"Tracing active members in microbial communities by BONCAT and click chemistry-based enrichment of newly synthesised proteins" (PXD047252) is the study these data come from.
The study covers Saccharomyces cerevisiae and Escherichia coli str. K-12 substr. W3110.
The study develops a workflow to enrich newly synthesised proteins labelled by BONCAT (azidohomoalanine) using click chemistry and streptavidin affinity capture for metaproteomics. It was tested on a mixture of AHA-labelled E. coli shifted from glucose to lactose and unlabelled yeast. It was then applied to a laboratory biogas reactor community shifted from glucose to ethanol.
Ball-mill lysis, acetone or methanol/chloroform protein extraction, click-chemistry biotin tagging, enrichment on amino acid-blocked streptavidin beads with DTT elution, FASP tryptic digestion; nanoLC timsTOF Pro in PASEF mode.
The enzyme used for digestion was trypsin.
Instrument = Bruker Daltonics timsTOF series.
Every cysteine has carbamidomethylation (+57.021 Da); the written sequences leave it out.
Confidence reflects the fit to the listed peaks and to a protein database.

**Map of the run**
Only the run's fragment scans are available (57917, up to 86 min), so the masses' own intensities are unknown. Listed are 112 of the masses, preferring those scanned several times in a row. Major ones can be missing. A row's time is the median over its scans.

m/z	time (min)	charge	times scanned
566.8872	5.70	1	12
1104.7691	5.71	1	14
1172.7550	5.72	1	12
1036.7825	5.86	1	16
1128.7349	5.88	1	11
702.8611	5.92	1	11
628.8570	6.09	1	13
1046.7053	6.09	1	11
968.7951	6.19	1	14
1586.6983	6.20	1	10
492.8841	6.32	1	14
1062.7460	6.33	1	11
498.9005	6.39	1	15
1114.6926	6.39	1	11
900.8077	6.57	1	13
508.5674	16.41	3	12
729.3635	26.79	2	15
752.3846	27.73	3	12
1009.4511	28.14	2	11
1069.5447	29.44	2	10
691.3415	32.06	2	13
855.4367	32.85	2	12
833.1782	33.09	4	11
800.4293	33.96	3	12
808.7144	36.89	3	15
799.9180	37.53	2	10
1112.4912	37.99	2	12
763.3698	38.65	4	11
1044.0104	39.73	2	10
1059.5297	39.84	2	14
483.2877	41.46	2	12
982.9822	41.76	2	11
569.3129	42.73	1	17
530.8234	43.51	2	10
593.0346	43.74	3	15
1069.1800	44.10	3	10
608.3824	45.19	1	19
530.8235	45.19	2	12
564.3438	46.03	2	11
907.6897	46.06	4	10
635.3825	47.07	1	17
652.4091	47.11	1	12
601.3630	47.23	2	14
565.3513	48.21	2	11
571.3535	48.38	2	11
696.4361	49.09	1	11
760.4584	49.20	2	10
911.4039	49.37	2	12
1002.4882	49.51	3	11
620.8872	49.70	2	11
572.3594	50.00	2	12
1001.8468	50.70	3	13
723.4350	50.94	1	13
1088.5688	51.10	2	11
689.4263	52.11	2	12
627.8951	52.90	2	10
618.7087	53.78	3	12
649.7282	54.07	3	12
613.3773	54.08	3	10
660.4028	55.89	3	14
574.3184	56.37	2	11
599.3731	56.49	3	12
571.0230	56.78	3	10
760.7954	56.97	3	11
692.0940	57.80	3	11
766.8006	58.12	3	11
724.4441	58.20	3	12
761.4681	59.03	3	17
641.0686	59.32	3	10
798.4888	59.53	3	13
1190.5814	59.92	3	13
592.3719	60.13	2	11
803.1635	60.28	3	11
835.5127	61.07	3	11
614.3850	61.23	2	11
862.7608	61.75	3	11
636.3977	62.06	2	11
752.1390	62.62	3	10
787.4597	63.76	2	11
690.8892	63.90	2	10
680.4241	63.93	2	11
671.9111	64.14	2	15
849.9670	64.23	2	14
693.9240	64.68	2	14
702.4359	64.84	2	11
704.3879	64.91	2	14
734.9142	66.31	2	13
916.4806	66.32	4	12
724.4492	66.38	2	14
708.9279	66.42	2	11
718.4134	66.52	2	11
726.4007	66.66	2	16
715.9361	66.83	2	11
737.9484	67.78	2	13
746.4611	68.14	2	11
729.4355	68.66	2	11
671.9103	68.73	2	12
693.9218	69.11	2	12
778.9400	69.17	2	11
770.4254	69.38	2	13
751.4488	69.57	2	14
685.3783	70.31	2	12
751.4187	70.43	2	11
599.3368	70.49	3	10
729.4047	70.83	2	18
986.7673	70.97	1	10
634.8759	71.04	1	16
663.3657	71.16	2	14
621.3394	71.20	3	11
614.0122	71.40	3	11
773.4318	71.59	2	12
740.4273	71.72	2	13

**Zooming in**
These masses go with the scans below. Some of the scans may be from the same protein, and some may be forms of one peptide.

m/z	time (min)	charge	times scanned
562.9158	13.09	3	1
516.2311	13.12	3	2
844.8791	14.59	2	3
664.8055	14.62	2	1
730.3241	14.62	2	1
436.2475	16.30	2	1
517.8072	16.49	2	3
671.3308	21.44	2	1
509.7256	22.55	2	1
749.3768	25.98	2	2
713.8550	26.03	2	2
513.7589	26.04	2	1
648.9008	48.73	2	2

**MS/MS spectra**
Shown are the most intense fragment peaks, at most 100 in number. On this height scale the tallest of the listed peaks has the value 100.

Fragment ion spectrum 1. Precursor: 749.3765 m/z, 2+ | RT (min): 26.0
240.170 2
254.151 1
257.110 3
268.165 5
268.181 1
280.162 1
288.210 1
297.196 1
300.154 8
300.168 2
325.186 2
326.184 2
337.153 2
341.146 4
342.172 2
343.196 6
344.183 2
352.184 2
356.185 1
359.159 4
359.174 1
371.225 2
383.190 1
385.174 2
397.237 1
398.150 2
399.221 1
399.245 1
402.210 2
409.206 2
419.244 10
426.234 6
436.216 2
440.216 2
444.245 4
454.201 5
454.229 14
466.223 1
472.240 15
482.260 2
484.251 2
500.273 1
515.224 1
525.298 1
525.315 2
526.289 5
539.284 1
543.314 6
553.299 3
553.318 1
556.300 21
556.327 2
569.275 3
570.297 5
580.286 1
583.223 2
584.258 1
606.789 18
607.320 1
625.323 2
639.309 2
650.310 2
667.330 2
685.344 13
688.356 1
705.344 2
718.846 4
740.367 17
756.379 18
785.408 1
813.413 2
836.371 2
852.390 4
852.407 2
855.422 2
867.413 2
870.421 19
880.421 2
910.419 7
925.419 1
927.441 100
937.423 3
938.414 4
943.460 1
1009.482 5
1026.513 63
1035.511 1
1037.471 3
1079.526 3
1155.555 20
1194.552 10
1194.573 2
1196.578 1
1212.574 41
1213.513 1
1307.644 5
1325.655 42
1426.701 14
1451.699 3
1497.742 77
Proposed sequence: ATLGEVGNAEHMLR (confidence 99%)
Ion assignments: 268.17: b3-H2O; 300.15: int(LGE); 325.19: b4-H2O; 343.20: b4; 398.15: int(EHM); 399.22: int(LGEV); 402.21: y3-NH3; 419.24: y3; 444.25: a5; 454.23: b5-H2O; 472.24: b5; 553.30: b6-H2O; 556.30: y4; 569.28: y10-H2O++; 606.79: y11++; 667.33: y5-H2O; 685.34: y5; 705.34: y13-NH3++; 740.37: p-H2O++; 756.38: y6; 785.41: a9; 813.41: b9; 852.41: y7-H2O; 870.42: y7; 910.42: y8-NH3; 925.42: b10-NH3; 927.44: y8; 1009.48: y9-NH3; 1026.51: y9; 1155.56: y10; 1194.57: y11-H2O; 1212.57: y11; 1307.64: y12-H2O; 1325.66: y12; 1426.70: y13; 1497.74: p

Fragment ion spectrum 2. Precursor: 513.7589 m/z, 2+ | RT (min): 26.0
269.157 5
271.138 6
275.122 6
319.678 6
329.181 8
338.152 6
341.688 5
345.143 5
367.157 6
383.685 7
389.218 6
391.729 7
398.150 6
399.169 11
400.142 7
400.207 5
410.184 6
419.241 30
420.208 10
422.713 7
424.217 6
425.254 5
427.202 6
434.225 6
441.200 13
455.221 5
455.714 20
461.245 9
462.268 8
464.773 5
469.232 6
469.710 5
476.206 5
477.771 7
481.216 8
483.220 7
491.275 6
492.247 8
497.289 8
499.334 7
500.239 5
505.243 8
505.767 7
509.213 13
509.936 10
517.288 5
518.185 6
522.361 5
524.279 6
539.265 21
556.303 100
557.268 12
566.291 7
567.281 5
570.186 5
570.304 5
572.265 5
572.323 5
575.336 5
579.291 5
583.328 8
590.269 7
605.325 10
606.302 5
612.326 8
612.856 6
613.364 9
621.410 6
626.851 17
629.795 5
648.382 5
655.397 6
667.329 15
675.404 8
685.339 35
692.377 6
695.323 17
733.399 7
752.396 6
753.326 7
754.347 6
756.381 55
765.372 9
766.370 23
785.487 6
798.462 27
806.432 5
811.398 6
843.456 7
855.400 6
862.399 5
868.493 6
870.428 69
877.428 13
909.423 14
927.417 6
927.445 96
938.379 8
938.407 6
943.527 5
Compared with scan 1, the neutral mass is about 471.24 Da lighter. Shared peaks include that scan's y3, y4, y5, y6, y7 and y8.
Proposed sequence: VGNAEHMLR (confidence 99%)
Ion assignments: 271.14: b3; 398.15: int(EHM); 419.24: y3; 427.20: y7-NH3++; 455.22: y8-H2O++; 455.71: y8-NH3++; 505.24: p-NH3++; 539.27: y4-NH3; 556.30: y4; 590.27: b6-H2O; 667.33: y5-H2O; 685.34: y5; 756.38: y6; 870.43: y7; 909.42: y8-H2O; 927.45: y8

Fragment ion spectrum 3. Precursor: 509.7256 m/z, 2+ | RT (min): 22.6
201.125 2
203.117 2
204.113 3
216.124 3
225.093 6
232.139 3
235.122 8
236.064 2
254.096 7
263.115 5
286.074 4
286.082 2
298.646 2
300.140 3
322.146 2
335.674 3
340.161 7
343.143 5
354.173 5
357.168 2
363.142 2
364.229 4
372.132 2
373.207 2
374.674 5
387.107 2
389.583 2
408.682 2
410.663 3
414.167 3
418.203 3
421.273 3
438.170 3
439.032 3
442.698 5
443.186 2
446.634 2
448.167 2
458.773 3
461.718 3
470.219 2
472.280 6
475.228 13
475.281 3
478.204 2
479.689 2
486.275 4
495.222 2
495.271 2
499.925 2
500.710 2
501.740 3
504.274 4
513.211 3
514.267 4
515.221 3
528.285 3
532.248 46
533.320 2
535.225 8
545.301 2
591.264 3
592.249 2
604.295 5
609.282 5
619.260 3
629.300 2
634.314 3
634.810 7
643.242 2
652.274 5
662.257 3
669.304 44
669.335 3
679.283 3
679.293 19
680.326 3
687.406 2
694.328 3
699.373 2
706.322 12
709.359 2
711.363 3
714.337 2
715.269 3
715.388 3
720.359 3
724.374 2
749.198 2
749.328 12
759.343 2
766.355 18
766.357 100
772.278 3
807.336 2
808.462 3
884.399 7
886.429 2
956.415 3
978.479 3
Proposed sequence: DHPHGGGEGR (confidence 99%)
Ion assignments: 232.14: y2; 322.15: a3; 374.67: y8-H2O++; 418.20: y4; 475.23: y5; 515.22: y6-NH3; 532.25: y6; 535.23: int(PHGGGE); 652.27: y7-NH3; 669.30: y7; 749.33: y8-NH3; 766.36: y8

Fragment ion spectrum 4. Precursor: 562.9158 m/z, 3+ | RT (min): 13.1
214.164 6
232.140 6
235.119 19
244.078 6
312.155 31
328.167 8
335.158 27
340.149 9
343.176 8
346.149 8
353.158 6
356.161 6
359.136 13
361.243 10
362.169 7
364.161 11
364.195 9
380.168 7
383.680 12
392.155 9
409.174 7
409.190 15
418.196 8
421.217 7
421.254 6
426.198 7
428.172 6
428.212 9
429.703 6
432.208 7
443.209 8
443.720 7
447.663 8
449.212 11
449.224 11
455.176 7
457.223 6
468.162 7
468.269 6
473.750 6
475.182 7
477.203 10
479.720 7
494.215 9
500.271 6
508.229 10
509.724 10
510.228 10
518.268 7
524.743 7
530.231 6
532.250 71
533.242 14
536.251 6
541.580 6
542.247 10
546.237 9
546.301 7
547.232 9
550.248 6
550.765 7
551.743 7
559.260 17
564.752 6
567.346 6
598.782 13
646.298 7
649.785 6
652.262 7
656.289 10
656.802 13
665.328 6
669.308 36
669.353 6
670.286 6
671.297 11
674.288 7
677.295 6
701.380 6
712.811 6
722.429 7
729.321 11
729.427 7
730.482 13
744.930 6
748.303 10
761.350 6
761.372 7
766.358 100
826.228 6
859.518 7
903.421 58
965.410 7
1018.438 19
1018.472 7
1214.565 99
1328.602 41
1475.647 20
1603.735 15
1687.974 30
Against scan 3, this peptide measures about 668.29 Da heavier. Shared peaks include that scan's y2, y6 and y8.
Proposed sequence: GT(-h2o)AM(ox)NPVDHPHGGGEGR (confidence 70%)
Ion assignments: 232.14: y2; 235.12: int(HP); 312.16: int(PVD); 335.16: y7++; 343.18: y3-H2O; 359.14: b4; 383.68: y8++; 426.20: int(NPVD); 443.21: y9-H2O++; 449.21: int(PVDH); 455.18: b5-H2O; 457.22: y5-H2O; 509.72: b10++; 510.23: b10++ 13C; 532.25: y6; 550.25: y11-H2O++; 559.26: y11++; 598.78: y12-H2O++; 656.29: y13-NH3++; 669.31: b7; 729.32: y14-H2O++; 748.30: b16-NH3++; 766.36: y8; 903.42: y9; 1018.44: b10; 1214.57: y12; 1328.60: y13; 1475.65: y14

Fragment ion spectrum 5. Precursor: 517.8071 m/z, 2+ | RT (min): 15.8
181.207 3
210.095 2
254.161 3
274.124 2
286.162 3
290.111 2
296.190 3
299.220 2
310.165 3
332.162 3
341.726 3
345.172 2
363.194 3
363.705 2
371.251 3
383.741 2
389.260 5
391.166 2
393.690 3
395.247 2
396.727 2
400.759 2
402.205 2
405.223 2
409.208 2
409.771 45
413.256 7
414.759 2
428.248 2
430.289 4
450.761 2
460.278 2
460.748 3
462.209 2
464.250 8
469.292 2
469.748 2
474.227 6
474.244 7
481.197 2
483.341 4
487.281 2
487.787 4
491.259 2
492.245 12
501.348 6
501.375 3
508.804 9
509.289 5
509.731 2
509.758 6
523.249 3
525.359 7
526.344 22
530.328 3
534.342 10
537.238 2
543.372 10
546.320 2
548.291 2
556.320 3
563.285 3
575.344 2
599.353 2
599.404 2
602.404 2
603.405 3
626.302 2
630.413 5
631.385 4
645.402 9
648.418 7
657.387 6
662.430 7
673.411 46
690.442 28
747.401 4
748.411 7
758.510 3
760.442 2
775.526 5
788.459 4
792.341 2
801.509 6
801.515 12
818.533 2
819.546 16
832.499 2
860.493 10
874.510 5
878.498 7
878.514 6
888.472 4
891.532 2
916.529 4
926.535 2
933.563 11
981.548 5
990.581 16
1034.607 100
Proposed sequence: TDKFIVRR (confidence 99%)
Ion assignments: 345.17: b3; 409.77: y6++; 413.26: y3-NH3; 430.29: y3; 464.25: a4; 474.23: b4-H2O; 492.25: b4; 508.80: p-H2O++; 509.29: p-NH3++; 525.36: y4-H2O; 526.34: y4-NH3; 543.37: y4; 673.41: y5-NH3; 690.44: y5; 801.51: y6-NH3; 818.53: y6; 832.50: a7; 860.49: b7; 916.53: y7-NH3; 933.56: y7; 1034.61: p

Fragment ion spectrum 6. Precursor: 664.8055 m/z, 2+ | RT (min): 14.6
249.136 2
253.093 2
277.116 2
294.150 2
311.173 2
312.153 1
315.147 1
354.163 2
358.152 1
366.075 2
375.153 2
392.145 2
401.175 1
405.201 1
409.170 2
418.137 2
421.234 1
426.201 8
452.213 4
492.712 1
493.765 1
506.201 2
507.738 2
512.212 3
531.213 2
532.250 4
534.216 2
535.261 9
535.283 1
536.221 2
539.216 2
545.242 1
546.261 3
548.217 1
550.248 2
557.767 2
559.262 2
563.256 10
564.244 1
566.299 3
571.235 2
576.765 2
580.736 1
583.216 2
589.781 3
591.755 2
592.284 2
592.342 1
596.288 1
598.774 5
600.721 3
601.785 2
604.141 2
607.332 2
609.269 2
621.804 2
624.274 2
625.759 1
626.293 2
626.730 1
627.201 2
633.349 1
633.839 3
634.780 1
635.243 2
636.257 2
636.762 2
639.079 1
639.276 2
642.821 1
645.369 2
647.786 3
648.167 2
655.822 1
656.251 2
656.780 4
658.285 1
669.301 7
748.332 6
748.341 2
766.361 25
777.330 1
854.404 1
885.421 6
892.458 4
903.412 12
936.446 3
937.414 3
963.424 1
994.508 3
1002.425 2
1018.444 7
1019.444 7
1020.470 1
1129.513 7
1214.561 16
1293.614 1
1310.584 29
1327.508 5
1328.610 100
Compared with scan 3, the neutral mass is about 310.16 Da heavier. Shared peaks include scan 3's y6, y7 and y8.
Proposed sequence: NPVDHPHGGGEGR (confidence 99%)
Ion assignments: 294.15: b3-NH3; 311.17: b3; 312.15: int(PVD); 401.18: y4-NH3; 409.17: b4-NH3; 426.20: b4; 452.21: y9++; 532.25: y6; 535.26: a5; 545.24: b5-H2O; 550.25: y11-H2O++; 559.26: y11++; 563.26: b5; 598.77: y12-H2O++; 669.30: y7; 748.34: y8-H2O; 766.36: y8; 854.40: b8; 885.42: y9-H2O; 903.41: y9; 1018.44: y10; 1019.44: y10 13C; 1214.56: y12; 1328.61: p

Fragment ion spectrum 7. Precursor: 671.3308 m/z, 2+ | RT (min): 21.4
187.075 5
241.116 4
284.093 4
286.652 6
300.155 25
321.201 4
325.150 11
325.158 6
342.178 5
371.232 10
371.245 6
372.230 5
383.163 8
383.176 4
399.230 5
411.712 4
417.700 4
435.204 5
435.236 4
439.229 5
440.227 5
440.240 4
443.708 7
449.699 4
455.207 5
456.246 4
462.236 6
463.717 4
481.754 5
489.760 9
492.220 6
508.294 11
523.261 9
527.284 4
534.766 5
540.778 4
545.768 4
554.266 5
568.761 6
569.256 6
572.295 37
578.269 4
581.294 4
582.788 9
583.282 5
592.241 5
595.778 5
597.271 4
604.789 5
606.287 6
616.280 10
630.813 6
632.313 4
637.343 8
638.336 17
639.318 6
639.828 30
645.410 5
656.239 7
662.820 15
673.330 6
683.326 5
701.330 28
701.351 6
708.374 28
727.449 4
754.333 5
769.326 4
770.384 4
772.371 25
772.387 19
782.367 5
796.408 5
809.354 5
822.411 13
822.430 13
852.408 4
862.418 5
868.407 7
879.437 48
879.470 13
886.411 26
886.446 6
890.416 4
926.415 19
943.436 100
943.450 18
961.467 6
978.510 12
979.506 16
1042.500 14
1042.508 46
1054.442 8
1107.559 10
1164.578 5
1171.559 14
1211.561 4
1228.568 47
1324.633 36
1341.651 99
Proposed sequence: LGEVGNAEHM(ox)LR (confidence 99%)
Ion assignments: 300.16: b3; 342.18: int(VGNA); 399.23: b4; 411.71: y7-CH4SO++; 435.20: y7-NH3++; 435.24: y3; 443.71: y7++; 456.25: b5; 463.72: y8-NH3++; 508.29: y4-CH4SO; 572.30: y4; 606.29: y11-NH3++; 637.34: y5-CH4SO; 662.82: p-NH3++; 683.33: y5-H2O; 701.33: y5; 708.37: y6-CH4SO; 772.37: y6; 868.41: y7-H2O; 879.44: y8-CH4SO; 886.41: y7; 890.42: b9-NH3; 926.42: y8-NH3; 943.44: y8; 978.51: y9-CH4SO; 1042.51: y9; 1054.44: b10; 1171.56: y10; 1211.56: y11-NH3; 1228.57: y11; 1341.65: p

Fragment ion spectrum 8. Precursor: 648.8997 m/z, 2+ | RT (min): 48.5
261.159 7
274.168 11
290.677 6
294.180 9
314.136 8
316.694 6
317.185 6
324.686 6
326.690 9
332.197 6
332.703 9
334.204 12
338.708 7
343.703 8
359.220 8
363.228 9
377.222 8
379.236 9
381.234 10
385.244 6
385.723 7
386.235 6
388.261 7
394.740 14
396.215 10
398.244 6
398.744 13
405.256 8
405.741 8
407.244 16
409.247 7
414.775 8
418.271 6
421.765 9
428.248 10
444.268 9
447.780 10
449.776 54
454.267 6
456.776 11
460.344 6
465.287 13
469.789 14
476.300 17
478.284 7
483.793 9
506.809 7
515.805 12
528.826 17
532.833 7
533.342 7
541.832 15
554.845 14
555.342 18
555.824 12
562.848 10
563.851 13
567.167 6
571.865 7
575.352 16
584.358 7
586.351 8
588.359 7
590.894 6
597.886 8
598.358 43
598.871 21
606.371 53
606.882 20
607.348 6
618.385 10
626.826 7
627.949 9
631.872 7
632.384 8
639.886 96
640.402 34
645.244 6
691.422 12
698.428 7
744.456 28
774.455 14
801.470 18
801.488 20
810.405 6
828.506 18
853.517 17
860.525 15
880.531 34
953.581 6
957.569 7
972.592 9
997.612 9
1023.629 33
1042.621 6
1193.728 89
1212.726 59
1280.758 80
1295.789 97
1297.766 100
Proposed sequence: no peptide assigned

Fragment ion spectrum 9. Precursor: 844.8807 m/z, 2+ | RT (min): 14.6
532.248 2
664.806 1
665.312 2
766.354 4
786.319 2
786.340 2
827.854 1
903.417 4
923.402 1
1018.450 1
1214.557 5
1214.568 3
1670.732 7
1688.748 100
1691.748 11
Relative to scan 6, this peptide measures about 360.15 Da heavier. Recurring here: scan 6's y6, y8, y9, y10 and y12. Shifted by that mass: scan 6's b4 to 786.34 (b8 here), b5 to 923.40 (b9 here), b8 to 1214.56 (b12 here).
Proposed sequence: GTAMNPVDHPHGGGEGR (confidence 90%)
Ion assignments: 532.25: y6; 664.81: b14++; 665.31: b14++ 13C; 766.35: y8; 786.34: b8; 903.42: y9; 923.40: b9; 1018.45: y10; 1214.56: b12; 1214.57: y12; 1688.75: p

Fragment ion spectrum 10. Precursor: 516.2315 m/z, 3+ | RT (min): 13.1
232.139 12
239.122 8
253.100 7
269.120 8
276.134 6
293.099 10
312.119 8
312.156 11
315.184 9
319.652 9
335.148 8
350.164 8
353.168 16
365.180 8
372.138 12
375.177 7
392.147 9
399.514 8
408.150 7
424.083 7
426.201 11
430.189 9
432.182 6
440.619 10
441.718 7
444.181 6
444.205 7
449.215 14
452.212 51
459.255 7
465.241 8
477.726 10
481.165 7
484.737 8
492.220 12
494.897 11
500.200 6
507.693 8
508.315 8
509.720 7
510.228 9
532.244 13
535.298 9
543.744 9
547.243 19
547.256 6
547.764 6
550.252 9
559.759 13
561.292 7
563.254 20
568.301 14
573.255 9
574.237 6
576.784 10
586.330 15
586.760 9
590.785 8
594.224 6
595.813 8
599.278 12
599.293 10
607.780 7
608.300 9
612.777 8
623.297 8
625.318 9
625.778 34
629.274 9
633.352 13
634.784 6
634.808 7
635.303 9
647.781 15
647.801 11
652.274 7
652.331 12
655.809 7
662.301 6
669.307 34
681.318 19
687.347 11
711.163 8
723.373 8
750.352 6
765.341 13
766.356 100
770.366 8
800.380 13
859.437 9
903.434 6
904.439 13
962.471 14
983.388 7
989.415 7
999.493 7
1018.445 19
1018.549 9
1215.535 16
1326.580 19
Relative to scan 9, this peptide measures about 142.07 Da lighter. Shared peaks include that scan's y6, y8, y9 and y10.
Proposed sequence: AM(ox)NPVDHPHGGGEGR (confidence 99%)
Ion assignments: 232.14: y2; 312.16: int(PVD); 375.18: y8-NH3++; 449.22: int(PVDH); 452.21: y9++; 465.24: b5-CH4SO; 494.90: p-CH4SO+++; 509.72: y10++; 510.23: p-H2O+++; 532.24: y6; 550.25: y11-H2O++; 599.28: y12-NH3++; 607.78: y12++; 652.27: y7-NH3; 655.81: y13-H2O++; 669.31: y7; 766.36: y8; 903.43: y9; 1018.45: y10

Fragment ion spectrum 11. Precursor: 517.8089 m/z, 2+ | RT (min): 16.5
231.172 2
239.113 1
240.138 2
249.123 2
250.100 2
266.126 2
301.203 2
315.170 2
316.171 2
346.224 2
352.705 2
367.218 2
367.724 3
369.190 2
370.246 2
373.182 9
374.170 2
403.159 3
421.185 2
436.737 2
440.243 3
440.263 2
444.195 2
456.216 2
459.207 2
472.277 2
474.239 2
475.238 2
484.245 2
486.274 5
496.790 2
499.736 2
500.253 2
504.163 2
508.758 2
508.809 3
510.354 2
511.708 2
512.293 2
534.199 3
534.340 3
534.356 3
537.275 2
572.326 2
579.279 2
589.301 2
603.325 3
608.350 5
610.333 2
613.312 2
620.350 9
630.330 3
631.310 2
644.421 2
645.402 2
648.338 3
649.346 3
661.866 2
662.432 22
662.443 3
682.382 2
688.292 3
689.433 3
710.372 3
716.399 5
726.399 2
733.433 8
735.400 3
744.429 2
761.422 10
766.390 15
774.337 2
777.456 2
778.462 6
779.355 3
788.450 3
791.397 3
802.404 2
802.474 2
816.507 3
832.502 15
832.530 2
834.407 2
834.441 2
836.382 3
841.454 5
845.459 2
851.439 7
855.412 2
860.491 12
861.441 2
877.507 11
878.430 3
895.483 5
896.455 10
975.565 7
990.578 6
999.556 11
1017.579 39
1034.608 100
Proposed sequence: RTDKFIVR (confidence 99%)
Ion assignments: 370.25: y3-NH3; 373.18: b3; 484.25: b4-NH3; 508.81: p-H2O++; 534.34: y4; 620.35: a5; 630.33: b5-H2O; 631.31: b5-NH3; 645.40: y5-NH3; 648.34: b5; 662.43: y5; 733.43: a6; 761.42: b6; 777.46: y6; 832.50: a7; 860.49: b7; 1034.61: p

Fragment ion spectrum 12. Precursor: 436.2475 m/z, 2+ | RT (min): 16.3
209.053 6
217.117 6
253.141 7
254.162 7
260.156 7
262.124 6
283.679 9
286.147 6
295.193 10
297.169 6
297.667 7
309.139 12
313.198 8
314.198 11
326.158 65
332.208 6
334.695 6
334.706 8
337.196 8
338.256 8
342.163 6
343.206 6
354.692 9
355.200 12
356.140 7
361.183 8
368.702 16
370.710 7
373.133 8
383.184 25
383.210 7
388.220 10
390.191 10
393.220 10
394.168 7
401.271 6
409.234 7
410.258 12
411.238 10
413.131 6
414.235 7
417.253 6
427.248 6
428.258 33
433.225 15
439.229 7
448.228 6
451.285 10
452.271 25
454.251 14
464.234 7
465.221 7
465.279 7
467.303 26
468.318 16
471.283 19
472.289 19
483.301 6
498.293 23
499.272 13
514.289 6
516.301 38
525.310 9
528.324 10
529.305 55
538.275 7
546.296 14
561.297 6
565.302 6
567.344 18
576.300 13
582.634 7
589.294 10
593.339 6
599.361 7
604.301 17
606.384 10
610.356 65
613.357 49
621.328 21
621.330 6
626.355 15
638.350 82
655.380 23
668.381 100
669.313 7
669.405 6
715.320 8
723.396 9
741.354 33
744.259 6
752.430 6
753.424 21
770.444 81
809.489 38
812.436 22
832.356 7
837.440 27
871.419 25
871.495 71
Proposed sequence: WRGVRPT (confidence 99%)
Ion assignments: 217.12: y2; 313.20: int(RGV); 326.16: b2-NH3; 334.70: y6-NH3++; 343.21: y6++; 355.20: y3-H2O; 383.18: b3-NH3; 427.25: p-H2O++; 471.28: a4; 472.29: y4; 499.27: b4; 529.31: y5; 638.35: b5-NH3; 655.38: b5; 668.38: y6-NH3; 752.43: b6

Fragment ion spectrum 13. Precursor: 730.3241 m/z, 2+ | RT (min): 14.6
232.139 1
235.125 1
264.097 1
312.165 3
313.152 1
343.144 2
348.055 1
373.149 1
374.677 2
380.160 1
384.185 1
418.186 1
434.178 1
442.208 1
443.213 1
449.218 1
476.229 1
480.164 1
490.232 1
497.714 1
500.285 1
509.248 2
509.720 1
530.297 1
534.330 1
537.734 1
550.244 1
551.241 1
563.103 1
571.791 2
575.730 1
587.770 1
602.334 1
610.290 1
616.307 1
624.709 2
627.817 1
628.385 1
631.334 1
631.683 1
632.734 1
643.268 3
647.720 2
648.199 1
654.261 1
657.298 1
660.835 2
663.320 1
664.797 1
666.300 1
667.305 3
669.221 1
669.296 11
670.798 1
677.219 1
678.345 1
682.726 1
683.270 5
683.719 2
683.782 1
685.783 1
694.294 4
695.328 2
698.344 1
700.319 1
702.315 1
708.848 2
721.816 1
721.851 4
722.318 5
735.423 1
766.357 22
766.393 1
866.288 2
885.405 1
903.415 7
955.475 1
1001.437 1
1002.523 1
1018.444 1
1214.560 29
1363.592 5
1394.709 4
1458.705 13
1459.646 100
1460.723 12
Relative to scan 6, this peptide measures about 131.04 Da heavier. The peaks in common include scan 6's y7, y8, y9, y10 and y12. Shifted by that mass: that scan's b3 to 442.21 (b4 here), b5 to 694.29 (b6 here).
Proposed sequence: MNPVDHPHGGGEGR (confidence 99%)
Ion assignments: 232.14: y2; 343.14: b3; 374.68: y8-H2O++; 442.21: b4; 443.21: y9-H2O++; 509.72: y10++; 550.24: b11++; 643.27: b13++; 664.80: y13++; 666.30: a6; 669.30: y7; 694.29: b6; 721.82: p-NH3++; 766.36: y8; 885.41: y9-H2O; 903.42: y9; 1018.44: y10; 1214.56: y12; 1459.65: p

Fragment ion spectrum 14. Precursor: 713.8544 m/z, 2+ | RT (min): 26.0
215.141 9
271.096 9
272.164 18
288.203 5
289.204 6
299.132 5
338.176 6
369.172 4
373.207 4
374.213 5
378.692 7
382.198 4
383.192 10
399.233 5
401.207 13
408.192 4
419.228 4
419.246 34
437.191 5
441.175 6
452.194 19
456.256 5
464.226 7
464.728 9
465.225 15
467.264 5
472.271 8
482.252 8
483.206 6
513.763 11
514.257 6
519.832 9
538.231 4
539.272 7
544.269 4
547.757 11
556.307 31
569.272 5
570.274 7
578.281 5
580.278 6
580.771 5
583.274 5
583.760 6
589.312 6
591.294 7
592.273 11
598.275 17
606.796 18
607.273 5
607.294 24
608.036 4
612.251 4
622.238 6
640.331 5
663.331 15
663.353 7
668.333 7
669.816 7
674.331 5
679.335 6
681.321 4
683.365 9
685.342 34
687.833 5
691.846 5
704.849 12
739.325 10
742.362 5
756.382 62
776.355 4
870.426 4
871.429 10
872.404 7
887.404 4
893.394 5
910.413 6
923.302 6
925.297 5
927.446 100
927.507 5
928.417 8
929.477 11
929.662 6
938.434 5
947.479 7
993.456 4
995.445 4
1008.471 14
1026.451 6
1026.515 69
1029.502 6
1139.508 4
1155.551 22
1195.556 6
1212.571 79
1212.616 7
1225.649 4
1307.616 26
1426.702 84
Against scan 1, this peptide measures about 71.04 Da lighter. Recurring here: scan 1's y5, y6, y7, y8, y9, y10, y11 and y11++. Moved by the same mass: scan 1's b5 to 401.21 (b4 here), b9 to 742.36 (b8 here).
Proposed sequence: TLGEVGNAEHMLR (confidence 99%)
Ion assignments: 215.14: b2; 272.16: b3; 288.20: y2; 373.21: a4; 378.69: y6++; 383.19: b4-H2O; 401.21: b4; 419.25: y3; 464.23: y8++; 482.25: b5-H2O; 513.76: y9++; 539.27: b6-H2O; 556.31: y4; 569.27: y10-H2O++; 578.28: y10++; 598.28: y11-NH3++; 606.80: y11++; 607.29: y11++ 13C; 663.33: y12++; 685.34: y5; 704.85: p-H2O++; 742.36: b8; 756.38: y6; 870.43: y7; 871.43: b9; 910.41: y8-NH3; 927.45: y8; 1008.47: b10; 1026.52: y9; 1139.51: b11; 1155.55: y10; 1195.56: y11-NH3; 1212.57: y11; 1426.70: p

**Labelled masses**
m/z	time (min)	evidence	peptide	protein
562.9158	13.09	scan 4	GT(-h2o)AM(ox)NPVDHPHGGGEGR (uncertain)	rplB, if the peptide is right
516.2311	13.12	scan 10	AM(ox)NPVDHPHGGGEGR	rplB
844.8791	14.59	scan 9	GTAMNPVDHPHGGGEGR	rplB
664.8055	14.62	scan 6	NPVDHPHGGGEGR	rplB
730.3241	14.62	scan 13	MNPVDHPHGGGEGR	rplB
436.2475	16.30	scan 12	WRGVRPT	rplB
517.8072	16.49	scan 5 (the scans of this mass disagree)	TDKFIVRR	rplB
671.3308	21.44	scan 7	LGEVGNAEHM(ox)LR	rplB
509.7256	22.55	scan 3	DHPHGGGEGR	rplB
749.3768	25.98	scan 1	ATLGEVGNAEHMLR	rplB
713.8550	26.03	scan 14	TLGEVGNAEHMLR	rplB
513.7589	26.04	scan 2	VGNAEHMLR	rplB
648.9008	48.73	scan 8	unlabelled	-

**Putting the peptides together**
- Scans 1, 2, 3, 5, 6, 7, 9, 10, 11, 12, 13 and 14: 12 peptides of Large ribosomal subunit protein uL2 (rplB, P60424). These scans cover residues 190-203, 213-219, 222-238 and 262-270 of its 273 residues. Scan 4 may belong here too.